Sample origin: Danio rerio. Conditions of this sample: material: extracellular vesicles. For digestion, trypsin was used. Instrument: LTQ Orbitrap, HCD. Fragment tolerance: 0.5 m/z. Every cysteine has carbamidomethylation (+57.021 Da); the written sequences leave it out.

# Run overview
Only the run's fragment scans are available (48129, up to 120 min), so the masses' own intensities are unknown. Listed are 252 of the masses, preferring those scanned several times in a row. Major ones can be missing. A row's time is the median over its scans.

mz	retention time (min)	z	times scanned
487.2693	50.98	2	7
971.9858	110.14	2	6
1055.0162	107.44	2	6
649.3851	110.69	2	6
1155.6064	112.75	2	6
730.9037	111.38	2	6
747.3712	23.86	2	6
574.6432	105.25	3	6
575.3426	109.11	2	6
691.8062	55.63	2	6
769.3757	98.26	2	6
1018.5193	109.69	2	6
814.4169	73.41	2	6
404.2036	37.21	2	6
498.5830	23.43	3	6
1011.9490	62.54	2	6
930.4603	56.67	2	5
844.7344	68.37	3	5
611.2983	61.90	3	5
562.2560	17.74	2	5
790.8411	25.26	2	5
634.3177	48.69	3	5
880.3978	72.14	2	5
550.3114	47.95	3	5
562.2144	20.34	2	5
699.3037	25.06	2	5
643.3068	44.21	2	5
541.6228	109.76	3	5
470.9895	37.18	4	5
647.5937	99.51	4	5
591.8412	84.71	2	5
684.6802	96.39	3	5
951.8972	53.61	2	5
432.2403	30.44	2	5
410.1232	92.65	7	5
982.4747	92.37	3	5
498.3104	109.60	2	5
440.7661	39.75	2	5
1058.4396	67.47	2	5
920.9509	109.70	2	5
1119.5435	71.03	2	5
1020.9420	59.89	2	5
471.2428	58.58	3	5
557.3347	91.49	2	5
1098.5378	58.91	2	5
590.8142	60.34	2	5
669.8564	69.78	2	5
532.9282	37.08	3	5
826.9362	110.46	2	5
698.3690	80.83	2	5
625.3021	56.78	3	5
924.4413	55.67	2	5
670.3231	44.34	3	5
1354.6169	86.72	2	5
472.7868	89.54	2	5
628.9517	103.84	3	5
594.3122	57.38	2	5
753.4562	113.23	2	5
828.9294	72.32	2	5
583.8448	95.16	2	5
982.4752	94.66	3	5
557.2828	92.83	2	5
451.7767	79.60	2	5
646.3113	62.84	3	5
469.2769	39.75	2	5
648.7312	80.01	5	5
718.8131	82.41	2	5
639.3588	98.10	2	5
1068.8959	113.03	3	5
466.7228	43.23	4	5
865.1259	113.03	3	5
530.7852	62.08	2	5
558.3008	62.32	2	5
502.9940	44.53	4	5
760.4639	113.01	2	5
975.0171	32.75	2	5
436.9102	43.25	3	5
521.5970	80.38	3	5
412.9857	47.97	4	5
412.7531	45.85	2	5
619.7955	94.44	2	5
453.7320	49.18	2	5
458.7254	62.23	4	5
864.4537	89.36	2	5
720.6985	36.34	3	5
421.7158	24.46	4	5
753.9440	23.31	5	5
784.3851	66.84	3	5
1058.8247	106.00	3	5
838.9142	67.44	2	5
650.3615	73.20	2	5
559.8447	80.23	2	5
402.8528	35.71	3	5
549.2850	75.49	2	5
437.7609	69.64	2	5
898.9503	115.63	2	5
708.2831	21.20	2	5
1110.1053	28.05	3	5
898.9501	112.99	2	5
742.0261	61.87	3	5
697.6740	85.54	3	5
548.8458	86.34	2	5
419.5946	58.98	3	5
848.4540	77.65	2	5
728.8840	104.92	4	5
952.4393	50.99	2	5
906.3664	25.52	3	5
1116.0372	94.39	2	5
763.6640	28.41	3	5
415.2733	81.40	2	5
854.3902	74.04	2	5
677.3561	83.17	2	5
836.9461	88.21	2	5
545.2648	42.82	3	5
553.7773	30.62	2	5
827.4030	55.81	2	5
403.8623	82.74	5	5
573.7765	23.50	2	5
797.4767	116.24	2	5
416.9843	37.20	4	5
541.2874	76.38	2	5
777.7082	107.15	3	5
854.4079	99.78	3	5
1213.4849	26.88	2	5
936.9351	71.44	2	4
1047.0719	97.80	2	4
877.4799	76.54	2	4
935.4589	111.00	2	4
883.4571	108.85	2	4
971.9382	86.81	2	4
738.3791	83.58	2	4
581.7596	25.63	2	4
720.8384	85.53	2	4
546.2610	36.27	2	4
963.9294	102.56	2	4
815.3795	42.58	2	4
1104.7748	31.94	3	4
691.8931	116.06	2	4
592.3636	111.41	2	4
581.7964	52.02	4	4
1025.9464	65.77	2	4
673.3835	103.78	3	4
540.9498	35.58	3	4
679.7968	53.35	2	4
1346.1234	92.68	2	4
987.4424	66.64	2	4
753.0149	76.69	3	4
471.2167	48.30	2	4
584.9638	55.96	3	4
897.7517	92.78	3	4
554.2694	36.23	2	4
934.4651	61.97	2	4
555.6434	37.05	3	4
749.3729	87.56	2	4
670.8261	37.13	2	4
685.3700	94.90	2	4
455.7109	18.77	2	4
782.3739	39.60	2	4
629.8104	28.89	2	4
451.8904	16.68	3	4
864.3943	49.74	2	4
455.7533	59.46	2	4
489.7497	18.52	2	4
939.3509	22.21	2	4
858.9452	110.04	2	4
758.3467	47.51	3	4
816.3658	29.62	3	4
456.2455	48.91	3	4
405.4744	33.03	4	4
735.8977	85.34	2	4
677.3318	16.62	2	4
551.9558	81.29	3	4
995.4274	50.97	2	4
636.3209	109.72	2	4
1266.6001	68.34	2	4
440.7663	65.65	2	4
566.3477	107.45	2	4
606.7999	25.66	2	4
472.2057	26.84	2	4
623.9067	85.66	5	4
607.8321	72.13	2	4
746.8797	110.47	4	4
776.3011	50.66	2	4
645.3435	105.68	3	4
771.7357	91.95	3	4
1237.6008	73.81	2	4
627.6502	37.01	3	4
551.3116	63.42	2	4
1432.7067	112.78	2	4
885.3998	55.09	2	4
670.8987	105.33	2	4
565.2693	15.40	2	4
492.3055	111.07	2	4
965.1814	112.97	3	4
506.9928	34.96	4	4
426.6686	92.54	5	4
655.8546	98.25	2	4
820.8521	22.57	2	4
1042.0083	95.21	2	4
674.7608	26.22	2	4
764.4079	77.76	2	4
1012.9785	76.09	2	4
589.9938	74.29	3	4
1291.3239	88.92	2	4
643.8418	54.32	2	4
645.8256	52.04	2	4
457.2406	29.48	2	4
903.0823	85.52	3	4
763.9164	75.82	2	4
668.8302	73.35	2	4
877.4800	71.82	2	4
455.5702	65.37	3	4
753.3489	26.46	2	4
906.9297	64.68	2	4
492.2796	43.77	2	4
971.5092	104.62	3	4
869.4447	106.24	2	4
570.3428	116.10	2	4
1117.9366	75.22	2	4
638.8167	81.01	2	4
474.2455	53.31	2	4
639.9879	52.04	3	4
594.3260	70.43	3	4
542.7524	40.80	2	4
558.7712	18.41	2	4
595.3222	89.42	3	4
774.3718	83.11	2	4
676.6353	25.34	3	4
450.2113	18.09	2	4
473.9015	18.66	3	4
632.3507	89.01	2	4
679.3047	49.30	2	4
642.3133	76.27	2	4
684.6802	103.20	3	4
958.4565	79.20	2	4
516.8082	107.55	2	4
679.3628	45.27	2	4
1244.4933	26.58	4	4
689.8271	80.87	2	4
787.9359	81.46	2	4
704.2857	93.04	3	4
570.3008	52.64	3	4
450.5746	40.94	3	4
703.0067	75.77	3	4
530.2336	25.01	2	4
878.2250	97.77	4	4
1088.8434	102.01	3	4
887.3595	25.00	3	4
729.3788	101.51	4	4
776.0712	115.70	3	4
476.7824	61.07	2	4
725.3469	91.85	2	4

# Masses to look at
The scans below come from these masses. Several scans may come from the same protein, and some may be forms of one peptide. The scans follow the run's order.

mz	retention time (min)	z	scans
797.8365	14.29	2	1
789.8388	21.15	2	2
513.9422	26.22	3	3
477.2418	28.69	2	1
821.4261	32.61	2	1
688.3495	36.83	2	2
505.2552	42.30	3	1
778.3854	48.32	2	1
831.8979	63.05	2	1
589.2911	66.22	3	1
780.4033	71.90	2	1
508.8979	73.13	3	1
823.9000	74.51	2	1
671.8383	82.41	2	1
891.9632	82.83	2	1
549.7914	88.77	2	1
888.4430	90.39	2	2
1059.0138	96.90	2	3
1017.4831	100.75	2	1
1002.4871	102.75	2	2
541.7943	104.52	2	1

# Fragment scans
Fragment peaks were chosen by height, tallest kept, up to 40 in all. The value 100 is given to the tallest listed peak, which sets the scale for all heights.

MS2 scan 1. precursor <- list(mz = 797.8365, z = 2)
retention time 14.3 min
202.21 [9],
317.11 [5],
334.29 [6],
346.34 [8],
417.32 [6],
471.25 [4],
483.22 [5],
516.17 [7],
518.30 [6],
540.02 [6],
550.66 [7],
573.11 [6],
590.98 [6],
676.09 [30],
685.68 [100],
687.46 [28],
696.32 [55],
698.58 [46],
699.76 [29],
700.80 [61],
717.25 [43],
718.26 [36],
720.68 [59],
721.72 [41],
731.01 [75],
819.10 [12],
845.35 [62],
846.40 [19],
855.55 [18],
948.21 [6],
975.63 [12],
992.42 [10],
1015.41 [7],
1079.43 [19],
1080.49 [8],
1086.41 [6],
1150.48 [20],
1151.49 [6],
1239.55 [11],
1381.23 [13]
Leading candidate: NSDQASM[+15.9949]PDDTAAQK (0.99)
From: Myosin-9a isoform X1 (myh9a, A0A8M2BD16)
Marked peaks:
  202.21 b_2
  317.11 b_3
  346.34 y_3
  417.32 y_4
  516.17 b_5
  518.30 y_5
  845.35 y_8
  846.40 y_8 isotope
  992.42 y_9
  1079.43 y_10
  1080.49 y_10 isotope
  1150.48 y_11
  1151.49 y_11 isotope

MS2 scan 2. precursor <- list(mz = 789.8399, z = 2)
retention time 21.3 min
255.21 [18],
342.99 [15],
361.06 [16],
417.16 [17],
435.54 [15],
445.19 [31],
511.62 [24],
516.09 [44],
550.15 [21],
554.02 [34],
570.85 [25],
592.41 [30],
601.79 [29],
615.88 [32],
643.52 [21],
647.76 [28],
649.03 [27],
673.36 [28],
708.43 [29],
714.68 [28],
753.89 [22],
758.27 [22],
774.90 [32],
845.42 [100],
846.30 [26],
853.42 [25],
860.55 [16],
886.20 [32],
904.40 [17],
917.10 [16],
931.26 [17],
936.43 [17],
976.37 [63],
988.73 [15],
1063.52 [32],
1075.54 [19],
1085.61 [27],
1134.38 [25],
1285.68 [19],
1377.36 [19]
Against scan 1, the neutral mass is about 15.99 Da lighter. The peaks in common include that scan's b_5 and y_8. Moved by the same mass: scan 1's y_9 to 976.37, y_10 to 1063.52, y_11 to 1134.38.
Leading candidate: NSDQASMPDDTAAQK (0.90)
From: Myosin-9a isoform X1 (myh9a, A0A8M2BD16)
Marked peaks:
  417.16 y_4 or a_4
  445.19 b_4
  516.09 b_5
  845.42 y_8
  846.30 y_8 isotope
  976.37 y_9
  1063.52 y_10
  1134.38 y_11
  1377.36 y_13

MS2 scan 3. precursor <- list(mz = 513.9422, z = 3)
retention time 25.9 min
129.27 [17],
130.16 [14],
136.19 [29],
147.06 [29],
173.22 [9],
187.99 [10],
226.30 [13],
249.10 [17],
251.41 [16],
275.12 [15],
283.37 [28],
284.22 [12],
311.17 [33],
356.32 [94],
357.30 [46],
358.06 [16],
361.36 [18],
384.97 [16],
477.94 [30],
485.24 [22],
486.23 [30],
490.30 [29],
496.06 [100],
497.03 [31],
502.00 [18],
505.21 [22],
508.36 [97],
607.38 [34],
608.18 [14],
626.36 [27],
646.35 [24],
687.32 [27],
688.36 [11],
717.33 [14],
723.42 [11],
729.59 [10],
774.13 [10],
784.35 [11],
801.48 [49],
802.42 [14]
Leading candidate: RKPDEINDGSAPLK (0.99)
From: Basigin (bsg, A0A8M3AUM8)
Marked peaks:
  147.06 y_1
  249.10 b_4++
  485.24 b_8++
  508.36 prec-H2O+++
  626.36 b_5
  687.32 y_7
  688.36 y_7 isotope
  801.48 y_8
  802.42 y_8 isotope

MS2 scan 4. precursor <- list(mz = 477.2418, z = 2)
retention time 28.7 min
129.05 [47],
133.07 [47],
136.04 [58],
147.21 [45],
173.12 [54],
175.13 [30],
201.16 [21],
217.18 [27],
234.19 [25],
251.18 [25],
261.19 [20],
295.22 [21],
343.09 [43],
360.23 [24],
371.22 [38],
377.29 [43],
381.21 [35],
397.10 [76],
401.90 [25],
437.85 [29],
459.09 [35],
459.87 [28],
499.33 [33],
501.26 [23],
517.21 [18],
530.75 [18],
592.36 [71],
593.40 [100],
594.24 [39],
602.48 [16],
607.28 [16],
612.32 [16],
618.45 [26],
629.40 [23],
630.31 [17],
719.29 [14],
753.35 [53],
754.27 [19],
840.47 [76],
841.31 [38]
Leading candidate: LSCPVYSK (0.99)
From: Gal_Lectin domain-containing protein precursor (si:ch211-226h8.8, A8WG67)
Marked peaks:
  136.04 immonium Y
  147.21 y_1
  173.12 a_2
  201.16 b_2
  217.18 y_2-NH3
  234.19 y_2
  377.29 y_6++
  593.40 y_5
  594.24 y_5 isotope
  753.35 y_6
  754.27 y_6 isotope
  840.47 y_7
  841.31 y_7 isotope

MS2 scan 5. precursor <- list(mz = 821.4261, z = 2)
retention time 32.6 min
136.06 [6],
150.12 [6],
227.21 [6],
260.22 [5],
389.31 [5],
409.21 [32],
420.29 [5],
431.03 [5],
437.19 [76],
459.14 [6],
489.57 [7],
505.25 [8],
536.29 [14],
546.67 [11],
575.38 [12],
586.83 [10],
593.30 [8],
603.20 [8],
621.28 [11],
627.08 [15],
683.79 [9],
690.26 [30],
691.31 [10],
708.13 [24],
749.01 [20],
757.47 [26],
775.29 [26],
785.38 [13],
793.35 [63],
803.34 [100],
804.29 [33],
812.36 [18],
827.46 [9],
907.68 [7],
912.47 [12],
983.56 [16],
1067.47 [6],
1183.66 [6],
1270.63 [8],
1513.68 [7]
Leading candidate: KDQSSIALSHGELEK (0.99)
From: Myosin-9a isoform X1 (myh9a, A0A8M2BD16)
Marked peaks:
  227.21 b_2-NH3
  389.31 y_3
  459.14 b_4
  575.38 y_5
  627.08 y_12-H2O++
  683.79 b_13++
  757.47 y_14++
  812.36 prec-H2O++
  912.47 y_8
  983.56 y_9
  1067.47 b_10
  1183.66 y_11
  1270.63 y_12
  1513.68 y_14

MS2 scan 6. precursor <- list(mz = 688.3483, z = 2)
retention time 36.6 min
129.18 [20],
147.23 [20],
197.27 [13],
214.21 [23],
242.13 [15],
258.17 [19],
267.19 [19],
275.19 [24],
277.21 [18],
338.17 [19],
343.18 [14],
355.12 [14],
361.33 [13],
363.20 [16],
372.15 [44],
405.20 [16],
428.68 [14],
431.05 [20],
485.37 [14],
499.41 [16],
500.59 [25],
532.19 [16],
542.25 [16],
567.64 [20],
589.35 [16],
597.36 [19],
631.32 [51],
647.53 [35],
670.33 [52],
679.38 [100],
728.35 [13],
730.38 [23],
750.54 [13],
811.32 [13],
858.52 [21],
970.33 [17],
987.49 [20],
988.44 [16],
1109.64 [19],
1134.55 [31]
Leading candidate: QLM[+15.9949]EQVDQIQK (0.99)
From: Tmed9 protein (tmed9, Q561X2)
Marked peaks:
  129.18 y_1-H2O
  147.23 y_1
  214.21 a_2
  242.13 b_2
  258.17 y_2-NH3
  275.19 y_2
  361.33 a_3
  372.15 b_3-NH3
  485.37 y_8-H2O++
  631.32 y_5
  679.38 prec-H2O++
  728.35 b_6-NH3
  730.38 y_6
  858.52 y_7
  970.33 b_8-H2O
  987.49 y_8
  1134.55 y_9

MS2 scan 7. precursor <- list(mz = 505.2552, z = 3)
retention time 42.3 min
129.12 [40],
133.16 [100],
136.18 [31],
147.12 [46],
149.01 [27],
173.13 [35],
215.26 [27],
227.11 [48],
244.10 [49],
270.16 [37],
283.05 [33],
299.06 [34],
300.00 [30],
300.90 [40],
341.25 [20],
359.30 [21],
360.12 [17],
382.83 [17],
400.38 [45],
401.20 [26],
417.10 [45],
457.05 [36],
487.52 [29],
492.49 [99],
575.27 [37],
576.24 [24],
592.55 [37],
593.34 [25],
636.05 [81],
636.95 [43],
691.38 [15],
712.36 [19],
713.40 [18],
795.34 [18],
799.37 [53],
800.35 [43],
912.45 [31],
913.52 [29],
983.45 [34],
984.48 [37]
Relative to scan 5, this peptide measures about 128.09 Da lighter. Shared peaks include scan 5's y_5, y_8 and y_9.
Leading candidate: DQSSIALSHGELEK (0.99)
From: Myosin-9a isoform X1 (myh9a, A0A8M2BD16)
Marked peaks:
  129.12 y_1-H2O
  147.12 y_1
  244.10 b_2
  400.38 y_7++
  457.05 y_8++
  492.49 y_9++
  575.27 y_5
  592.55 y_11++
  636.05 y_12++
  712.36 y_6
  799.37 y_7
  912.45 y_8
  983.45 y_9

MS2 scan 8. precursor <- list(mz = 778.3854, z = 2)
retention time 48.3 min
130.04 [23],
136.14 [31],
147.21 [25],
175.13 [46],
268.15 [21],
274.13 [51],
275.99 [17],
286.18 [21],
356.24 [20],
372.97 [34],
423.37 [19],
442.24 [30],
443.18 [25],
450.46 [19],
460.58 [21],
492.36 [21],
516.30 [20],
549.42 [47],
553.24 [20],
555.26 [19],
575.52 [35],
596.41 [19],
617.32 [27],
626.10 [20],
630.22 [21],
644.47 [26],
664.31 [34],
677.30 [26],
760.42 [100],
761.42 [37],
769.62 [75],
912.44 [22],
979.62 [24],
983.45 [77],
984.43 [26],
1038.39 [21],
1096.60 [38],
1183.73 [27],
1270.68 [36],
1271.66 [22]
Compared with scan 7, the neutral mass is about 42.01 Da heavier. Shared peaks include that scan's y_1, y_5, y_8, y_9 and y_9++. Moved by the same mass: scan 7's b_2 to 286.18.
Leading candidate: [+42.0106]-DQSSIALSHGELEK (0.75)
From: Myosin-9a isoform X1 (myh9a, A0A8M2BD16), if the peptide is right
Marked peaks:
  130.04 a_1
  147.21 y_1
  268.15 b_2-H2O
  275.99 y_2
  286.18 b_2
  356.24 b_3-NH3
  372.97 b_3
  442.24 b_4-H2O
  492.36 y_9++
  555.26 b_5-H2O
  575.52 y_5
  626.10 b_6-H2O
  644.47 b_6
  769.62 prec-H2O++
  912.44 y_8
  983.45 y_9
  984.43 y_9 isotope
  1038.39 b_10
  1096.60 y_10
  1183.73 y_11
  1270.68 y_12
  1271.66 y_12 isotope

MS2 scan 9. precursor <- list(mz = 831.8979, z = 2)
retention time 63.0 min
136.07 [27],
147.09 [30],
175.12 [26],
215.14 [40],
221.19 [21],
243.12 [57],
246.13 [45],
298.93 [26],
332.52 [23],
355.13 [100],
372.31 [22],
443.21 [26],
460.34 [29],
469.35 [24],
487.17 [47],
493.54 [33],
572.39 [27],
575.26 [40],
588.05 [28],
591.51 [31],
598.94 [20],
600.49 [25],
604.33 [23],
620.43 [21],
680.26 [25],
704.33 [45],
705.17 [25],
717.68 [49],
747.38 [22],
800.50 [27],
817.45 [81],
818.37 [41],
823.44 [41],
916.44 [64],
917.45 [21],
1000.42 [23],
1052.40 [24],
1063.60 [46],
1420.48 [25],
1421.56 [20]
Leading candidate: IEEDLM[+15.9949]VIEDQNAK (0.99)
From: Myosin-9a isoform X1 (myh9a, A0A8M2BD16)
Marked peaks:
  147.09 y_1
  215.14 a_2
  243.12 b_2
  372.31 b_3
  443.21 y_4-NH3
  460.34 y_4
  487.17 b_4
  572.39 a_5
  575.26 y_5
  704.33 y_6
  705.17 y_6 isotope
  747.38 b_6
  817.45 y_7
  818.37 y_7 isotope
  916.44 y_8
  917.45 y_8 isotope
  1063.60 y_9

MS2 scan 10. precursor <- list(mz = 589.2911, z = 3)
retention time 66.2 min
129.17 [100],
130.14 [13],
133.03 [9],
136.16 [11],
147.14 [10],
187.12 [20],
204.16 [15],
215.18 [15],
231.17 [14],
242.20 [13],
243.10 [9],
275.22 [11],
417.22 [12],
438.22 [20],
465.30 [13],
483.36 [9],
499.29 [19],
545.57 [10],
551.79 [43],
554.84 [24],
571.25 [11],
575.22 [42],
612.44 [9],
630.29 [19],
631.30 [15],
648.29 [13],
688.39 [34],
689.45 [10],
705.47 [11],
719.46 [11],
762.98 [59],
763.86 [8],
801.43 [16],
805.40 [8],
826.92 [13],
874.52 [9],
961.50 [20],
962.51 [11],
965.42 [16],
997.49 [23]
Leading candidate: LKDDADFCIIHYAGK (0.99)
From: Myosin-9a isoform X1 (myh9a, A0A8M2BD16)
Marked peaks:
  129.17 y_1-H2O
  136.16 immonium Y
  147.14 y_1
  187.12 y_2-NH3
  204.16 y_2
  242.20 b_2
  275.22 y_3
  438.22 y_4
  483.36 b_8++
  551.79 y_14+++
  554.84 y_9++
  575.22 y_5
  612.44 y_10++
  630.29 a_6
  648.29 y_11++
  688.39 y_6
  689.45 y_6 isotope
  705.47 y_12++
  762.98 y_13++
  801.43 y_7
  805.40 b_7
  826.92 y_14++
  961.50 y_8
  962.51 y_8 isotope
  965.42 b_8

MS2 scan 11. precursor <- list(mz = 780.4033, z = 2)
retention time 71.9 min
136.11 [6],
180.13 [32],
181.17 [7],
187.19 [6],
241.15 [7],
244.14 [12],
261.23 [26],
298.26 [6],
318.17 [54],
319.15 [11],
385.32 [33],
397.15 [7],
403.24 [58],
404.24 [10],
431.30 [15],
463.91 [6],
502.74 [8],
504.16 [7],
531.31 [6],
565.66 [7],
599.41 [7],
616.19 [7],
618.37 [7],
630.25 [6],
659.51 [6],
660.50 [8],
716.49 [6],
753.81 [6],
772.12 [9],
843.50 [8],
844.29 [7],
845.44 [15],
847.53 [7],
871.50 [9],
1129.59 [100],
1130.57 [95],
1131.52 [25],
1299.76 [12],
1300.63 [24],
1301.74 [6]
Leading candidate: IM[+15.9949]GIPEDEQTGLLK (0.99)
From: Myosin-9a isoform X1 (myh9a, A0A8M2BD16)
Marked peaks:
  244.14 b_2-NH3
  261.23 b_2
  318.17 b_3
  403.24 a_4
  431.30 b_4
  531.31 y_5
  659.51 y_6
  1129.59 y_10
  1299.76 y_12
  1300.63 b_12
  1301.74 b_12 isotope

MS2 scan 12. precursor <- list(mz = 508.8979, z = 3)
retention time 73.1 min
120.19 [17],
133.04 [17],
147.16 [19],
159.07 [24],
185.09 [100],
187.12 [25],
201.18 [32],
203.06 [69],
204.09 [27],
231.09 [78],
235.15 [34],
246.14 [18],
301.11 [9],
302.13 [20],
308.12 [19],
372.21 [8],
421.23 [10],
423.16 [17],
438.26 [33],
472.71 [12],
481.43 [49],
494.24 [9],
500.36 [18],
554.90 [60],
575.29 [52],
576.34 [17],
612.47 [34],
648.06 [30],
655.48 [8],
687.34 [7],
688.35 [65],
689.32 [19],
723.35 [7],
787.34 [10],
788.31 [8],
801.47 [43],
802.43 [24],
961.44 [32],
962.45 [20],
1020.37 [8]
Relative to scan 10, this peptide measures about 241.18 Da lighter. Shared peaks include that scan's y_4, y_5, y_6, y_7, y_8, y_9++, y_10++ and y_11++.
Leading candidate: DDADFCIIHYAGK (0.99)
From: Myosin-9a isoform X1 (myh9a, A0A8M2BD16)
Marked peaks:
  120.19 immonium F
  147.16 y_1
  187.12 y_2-NH3
  203.06 a_2
  204.09 y_2
  231.09 b_2
  302.13 b_3
  421.23 y_4-NH3
  438.26 y_4
  481.43 y_8++
  554.90 y_9++
  575.29 y_5
  576.34 y_5 isotope
  612.47 y_10++
  648.06 y_11++
  688.35 y_6
  689.32 y_6 isotope
  801.47 y_7
  802.43 y_7 isotope
  961.44 y_8
  962.45 y_8 isotope

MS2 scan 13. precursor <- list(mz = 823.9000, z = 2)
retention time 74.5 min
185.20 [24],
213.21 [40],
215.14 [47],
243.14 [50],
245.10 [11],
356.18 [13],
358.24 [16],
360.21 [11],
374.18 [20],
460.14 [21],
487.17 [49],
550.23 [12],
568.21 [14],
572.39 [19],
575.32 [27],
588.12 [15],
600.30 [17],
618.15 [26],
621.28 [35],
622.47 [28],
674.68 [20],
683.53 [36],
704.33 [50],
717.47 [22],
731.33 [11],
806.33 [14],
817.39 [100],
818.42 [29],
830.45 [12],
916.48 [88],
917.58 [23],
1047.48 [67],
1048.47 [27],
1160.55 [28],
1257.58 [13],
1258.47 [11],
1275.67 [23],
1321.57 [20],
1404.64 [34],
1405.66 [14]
Against scan 9, this peptide measures about 16.00 Da lighter. The peaks in common include scan 9's b_2, b_4, y_4, y_5, y_6, y_7 and y_8. Moved by the same mass: scan 9's b_6 to 731.33, y_9 to 1047.48.
Leading candidate: IEEDLMVIEDQNAK (0.99)
From: Myosin-9a isoform X1 (myh9a, A0A8M2BD16)
Marked peaks:
  215.14 a_2
  243.14 b_2
  460.14 y_4
  487.17 b_4
  575.32 y_5
  600.30 b_5
  704.33 y_6
  731.33 b_6
  817.39 y_7
  818.42 y_7 isotope
  830.45 b_7
  916.48 y_8
  917.58 y_8 isotope
  1047.48 y_9
  1048.47 y_9 isotope
  1160.55 y_10
  1257.58 y_11-H2O
  1258.47 y_11-H2O isotope
  1275.67 y_11
  1404.64 y_12
  1405.66 y_12 isotope

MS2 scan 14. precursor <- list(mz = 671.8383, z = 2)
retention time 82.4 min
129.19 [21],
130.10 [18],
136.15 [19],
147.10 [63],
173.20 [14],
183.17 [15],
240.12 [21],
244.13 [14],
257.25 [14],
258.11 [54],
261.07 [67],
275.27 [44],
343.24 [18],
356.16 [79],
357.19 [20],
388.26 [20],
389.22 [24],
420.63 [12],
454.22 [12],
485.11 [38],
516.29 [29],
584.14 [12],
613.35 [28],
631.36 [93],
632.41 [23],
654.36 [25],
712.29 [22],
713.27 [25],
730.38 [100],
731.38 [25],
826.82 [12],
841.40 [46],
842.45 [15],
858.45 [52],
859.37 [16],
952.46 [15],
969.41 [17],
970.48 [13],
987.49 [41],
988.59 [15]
Relative to scan 6, this peptide measures about 33.02 Da lighter. The peaks in common include scan 6's y_1, y_2, y_5, y_6, y_7 and y_8.
Leading candidate: [-17.0265]-QLMEQVDQIQK (0.99)
From: Tmed9 protein (tmed9, Q561X2)
Marked peaks:
  147.10 y_1
  257.25 y_2-H2O
  258.11 y_2-NH3
  275.27 y_2
  356.16 b_3
  357.19 b_3 isotope
  388.26 y_3
  485.11 b_4
  516.29 y_4
  613.35 b_5 or y_5-H2O
  631.36 y_5
  632.41 y_5 isotope
  712.29 b_6
  730.38 y_6
  731.38 y_6 isotope
  841.40 y_7-NH3
  842.45 y_7-NH3 isotope
  858.45 y_7
  859.37 y_7 isotope
  987.49 y_8
  988.59 y_8 isotope

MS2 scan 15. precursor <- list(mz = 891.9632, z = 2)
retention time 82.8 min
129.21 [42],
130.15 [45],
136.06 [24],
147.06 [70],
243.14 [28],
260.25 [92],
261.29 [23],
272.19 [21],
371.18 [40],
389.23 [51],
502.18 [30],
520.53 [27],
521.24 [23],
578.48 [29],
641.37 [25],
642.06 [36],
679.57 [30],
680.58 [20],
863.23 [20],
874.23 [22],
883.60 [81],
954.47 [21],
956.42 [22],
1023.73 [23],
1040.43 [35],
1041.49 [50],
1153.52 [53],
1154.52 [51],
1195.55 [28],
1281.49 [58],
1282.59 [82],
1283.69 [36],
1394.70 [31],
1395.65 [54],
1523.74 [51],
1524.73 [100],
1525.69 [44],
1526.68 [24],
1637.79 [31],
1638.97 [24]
Leading candidate: [-17.0265]-QALESERNELQIELK (0.99)
From: Myosin-9a isoform X1 (myh9a, A0A8M2BD16)
Marked peaks:
  147.06 y_1
  243.14 y_2-NH3
  260.25 y_2
  371.18 y_3-H2O
  389.23 y_3
  502.18 y_4
  641.37 b_6 or b_11++
  1040.43 b_9
  1153.52 b_10
  1281.49 b_11
  1394.70 b_12
  1523.74 b_13

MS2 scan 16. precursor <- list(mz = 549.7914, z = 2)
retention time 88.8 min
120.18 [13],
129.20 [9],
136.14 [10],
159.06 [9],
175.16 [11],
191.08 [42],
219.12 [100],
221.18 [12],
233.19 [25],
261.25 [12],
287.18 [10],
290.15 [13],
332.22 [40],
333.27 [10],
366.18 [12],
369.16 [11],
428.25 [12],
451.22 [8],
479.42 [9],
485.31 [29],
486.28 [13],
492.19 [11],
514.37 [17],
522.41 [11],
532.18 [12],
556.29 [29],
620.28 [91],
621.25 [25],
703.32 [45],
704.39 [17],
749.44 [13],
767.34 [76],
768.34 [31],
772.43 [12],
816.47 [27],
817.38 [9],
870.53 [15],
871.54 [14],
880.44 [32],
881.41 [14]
Leading candidate: FALFAGGM[+15.9949]LR (0.99)
From: Tmed9 protein (tmed9, Q561X2)
Marked peaks:
  175.16 y_1
  191.08 a_2
  219.12 b_2
  332.22 b_3
  451.22 a_4
  492.19 y_4
  532.18 y_5-NH3 or b_5-H2O
  620.28 y_6
  621.25 y_6 isotope
  767.34 y_7
  768.34 y_7 isotope
  880.44 y_8
  881.41 y_8 isotope

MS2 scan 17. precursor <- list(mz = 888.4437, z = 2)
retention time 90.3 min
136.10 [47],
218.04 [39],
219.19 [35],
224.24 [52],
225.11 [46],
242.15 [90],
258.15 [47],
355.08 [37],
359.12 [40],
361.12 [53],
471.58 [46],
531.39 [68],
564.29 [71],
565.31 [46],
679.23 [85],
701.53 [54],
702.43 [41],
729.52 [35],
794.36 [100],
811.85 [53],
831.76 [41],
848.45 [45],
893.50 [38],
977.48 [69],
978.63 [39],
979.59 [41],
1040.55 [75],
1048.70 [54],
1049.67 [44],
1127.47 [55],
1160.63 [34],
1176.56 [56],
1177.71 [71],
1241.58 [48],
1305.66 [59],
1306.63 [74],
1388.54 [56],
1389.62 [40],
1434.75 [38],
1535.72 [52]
Leading candidate: [+42.0106]-AQTQEQAEFAVEALAK (0.65)
From: Myosin-9a isoform X1 (myh9a, A0A8M2BD16), if the peptide is right
Marked peaks:
  218.04 y_2
  224.24 b_2-H2O
  242.15 b_2
  531.39 y_5
  701.53 y_7
  848.45 y_8
  977.48 y_9
  978.63 y_9 isotope
  1048.70 y_10
  1049.67 y_10 isotope
  1176.56 y_11
  1305.66 y_12

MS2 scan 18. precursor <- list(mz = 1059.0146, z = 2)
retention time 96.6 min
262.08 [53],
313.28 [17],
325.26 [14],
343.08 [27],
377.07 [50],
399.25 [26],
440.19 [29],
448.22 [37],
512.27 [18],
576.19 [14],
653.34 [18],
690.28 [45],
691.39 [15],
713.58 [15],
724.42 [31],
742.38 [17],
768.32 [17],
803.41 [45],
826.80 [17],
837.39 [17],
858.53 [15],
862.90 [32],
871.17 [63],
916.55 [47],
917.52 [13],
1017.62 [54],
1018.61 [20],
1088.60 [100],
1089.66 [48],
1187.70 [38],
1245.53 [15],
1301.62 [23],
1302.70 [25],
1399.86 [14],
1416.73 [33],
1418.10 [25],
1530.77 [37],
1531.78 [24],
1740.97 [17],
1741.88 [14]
Leading candidate: NM[+15.9949]DPLNDNVATLLNQSVDK (0.99)
From: Myosin-9a isoform X1 (myh9a, A0A8M2BD16)
Marked peaks:
  262.08 b_2 or y_2
  377.07 b_3
  448.22 y_4
  576.19 y_5
  690.28 y_6
  691.39 y_6 isotope
  803.41 y_7
  871.17 y_16++
  916.55 y_8
  917.52 y_8 isotope
  1017.62 y_9
  1018.61 y_9 isotope
  1088.60 y_10
  1089.66 y_10 isotope
  1187.70 y_11
  1301.62 y_12
  1416.73 y_13
  1530.77 y_14
  1531.78 y_14 isotope
  1740.97 y_16
  1741.88 y_16 isotope

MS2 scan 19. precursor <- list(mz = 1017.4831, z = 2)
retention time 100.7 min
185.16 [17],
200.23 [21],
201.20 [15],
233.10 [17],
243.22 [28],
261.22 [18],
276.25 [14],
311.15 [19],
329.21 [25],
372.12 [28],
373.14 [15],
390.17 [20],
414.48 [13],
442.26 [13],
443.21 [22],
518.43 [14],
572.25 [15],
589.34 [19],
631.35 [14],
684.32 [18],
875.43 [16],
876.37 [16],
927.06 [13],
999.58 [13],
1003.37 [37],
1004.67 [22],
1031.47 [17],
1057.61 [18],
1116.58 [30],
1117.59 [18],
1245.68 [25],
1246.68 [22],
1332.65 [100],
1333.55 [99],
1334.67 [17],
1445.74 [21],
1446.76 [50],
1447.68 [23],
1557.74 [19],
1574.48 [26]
Leading candidate: EMEAQISELQEDLELEK (0.99)
From: Myosin-9a isoform X1 (myh9a, A0A8M2BD16)
Marked peaks:
  233.10 a_2
  243.22 b_2-H2O
  261.22 b_2
  276.25 y_2
  372.12 b_3-H2O
  390.17 b_3
  443.21 b_4-H2O
  518.43 y_4
  572.25 b_5-NH3
  589.34 b_5
  631.35 y_5
  684.32 b_6-H2O
  875.43 y_7
  1003.37 y_8
  1031.47 b_9
  1116.58 y_9
  1117.59 y_9 isotope
  1245.68 y_10
  1246.68 y_10 isotope
  1332.65 y_11
  1333.55 y_11 isotope
  1445.74 y_12

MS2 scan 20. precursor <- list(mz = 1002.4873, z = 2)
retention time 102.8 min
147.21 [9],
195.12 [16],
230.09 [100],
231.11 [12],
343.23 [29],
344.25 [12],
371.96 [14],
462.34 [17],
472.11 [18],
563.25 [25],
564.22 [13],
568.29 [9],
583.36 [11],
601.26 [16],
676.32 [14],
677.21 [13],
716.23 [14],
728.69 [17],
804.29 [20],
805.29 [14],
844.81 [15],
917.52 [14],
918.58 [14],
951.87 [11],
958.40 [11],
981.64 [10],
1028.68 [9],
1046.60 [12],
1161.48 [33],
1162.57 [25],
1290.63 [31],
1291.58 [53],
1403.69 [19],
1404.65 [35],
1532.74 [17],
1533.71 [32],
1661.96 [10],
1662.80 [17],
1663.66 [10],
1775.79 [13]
Leading candidate: TQLEELEDELQLTEDAK (0.99)
From: Myosin-9a isoform X1 (myh9a, A0A8M2BD16)
Marked peaks:
  147.21 y_1
  230.09 b_2
  343.23 b_3
  462.34 y_4
  472.11 b_4
  563.25 y_5
  583.36 b_5-H2O
  601.26 b_5
  676.32 y_6
  804.29 y_7
  917.52 y_8
  951.87 y_16++
  958.40 b_8
  1046.60 y_9
  1161.48 y_10
  1162.57 y_10 isotope
  1290.63 y_11
  1403.69 y_12
  1532.74 y_13

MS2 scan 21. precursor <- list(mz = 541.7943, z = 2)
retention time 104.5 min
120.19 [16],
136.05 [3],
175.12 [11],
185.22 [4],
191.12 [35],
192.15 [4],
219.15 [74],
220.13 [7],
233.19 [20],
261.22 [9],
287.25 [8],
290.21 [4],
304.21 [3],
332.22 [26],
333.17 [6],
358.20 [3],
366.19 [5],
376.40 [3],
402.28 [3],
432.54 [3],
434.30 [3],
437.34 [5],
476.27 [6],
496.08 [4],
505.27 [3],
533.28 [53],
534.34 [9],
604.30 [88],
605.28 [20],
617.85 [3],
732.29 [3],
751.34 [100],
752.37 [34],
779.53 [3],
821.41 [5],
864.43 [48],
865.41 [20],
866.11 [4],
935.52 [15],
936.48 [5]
Compared with scan 16, the neutral mass is about 15.99 Da lighter. Recurring here: scan 16's b_2, b_3 and y_1. Shifted by that mass: that scan's y_4 to 476.27, y_6 to 604.30, y_7 to 751.34, y_8 to 864.43.
Leading candidate: FALFAGGMLR (0.99)
From: Tmed9 protein (tmed9, Q561X2)
Marked peaks:
  175.12 y_1
  191.12 a_2
  219.15 b_2
  304.21 a_3
  332.22 b_3
  376.40 y_7++
  402.28 y_3-NH3
  476.27 y_4
  533.28 y_5
  534.34 y_5 isotope
  604.30 y_6
  605.28 y_6 isotope
  751.34 y_7
  752.37 y_7 isotope
  864.43 y_8
  865.41 y_8 isotope
  935.52 y_9
  936.48 y_9 isotope

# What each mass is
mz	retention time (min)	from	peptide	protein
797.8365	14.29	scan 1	NSDQASM[+15.9949]PDDTAAQK	myh9a
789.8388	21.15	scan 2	NSDQASMPDDTAAQK	myh9a
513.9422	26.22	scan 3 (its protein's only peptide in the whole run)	RKPDEINDGSAPLK	bsg (rests on one peptide)
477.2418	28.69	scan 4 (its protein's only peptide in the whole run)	LSCPVYSK	si:ch211-226h8.8 (rests on one peptide)
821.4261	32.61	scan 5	KDQSSIALSHGELEK	myh9a
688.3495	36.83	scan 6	QLM[+15.9949]EQVDQIQK	tmed9
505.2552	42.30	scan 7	DQSSIALSHGELEK	myh9a
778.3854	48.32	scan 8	[+42.0106]-DQSSIALSHGELEK (uncertain)	myh9a, if the peptide is right
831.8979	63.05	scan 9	IEEDLM[+15.9949]VIEDQNAK	myh9a
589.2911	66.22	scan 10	LKDDADFCIIHYAGK	myh9a
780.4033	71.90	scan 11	IM[+15.9949]GIPEDEQTGLLK	myh9a
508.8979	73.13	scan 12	DDADFCIIHYAGK	myh9a
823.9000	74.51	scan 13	IEEDLMVIEDQNAK	myh9a
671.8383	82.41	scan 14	[-17.0265]-QLMEQVDQIQK	tmed9
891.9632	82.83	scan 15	[-17.0265]-QALESERNELQIELK	myh9a
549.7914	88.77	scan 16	FALFAGGM[+15.9949]LR	tmed9
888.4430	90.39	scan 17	[+42.0106]-AQTQEQAEFAVEALAK (uncertain)	myh9a, if the peptide is right
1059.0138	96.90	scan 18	NM[+15.9949]DPLNDNVATLLNQSVDK	myh9a
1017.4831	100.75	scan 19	EMEAQISELQEDLELEK	myh9a
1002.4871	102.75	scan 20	TQLEELEDELQLTEDAK	myh9a
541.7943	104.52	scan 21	FALFAGGMLR	tmed9

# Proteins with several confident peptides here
- Scans 1, 2, 5, 7, 9, 10, 11, 12, 13, 15, 18, 19 and 20: 11 peptides of Myosin-9a isoform X1 (myh9a, A0A8M2BD16). These scans cover residues 200-214, 333-346, 364-378, 567-581, 593-611, 980-993, 1112-1128, 1224-1238 and 1543-1559 of its 1961 residues. Scans 8 and 17 may belong here too.
- Scans 6, 14, 16 and 21: 2 peptides of Tmed9 protein (tmed9, Q561X2). These scans cover residues 117-126 and 158-168 of its 223 residues.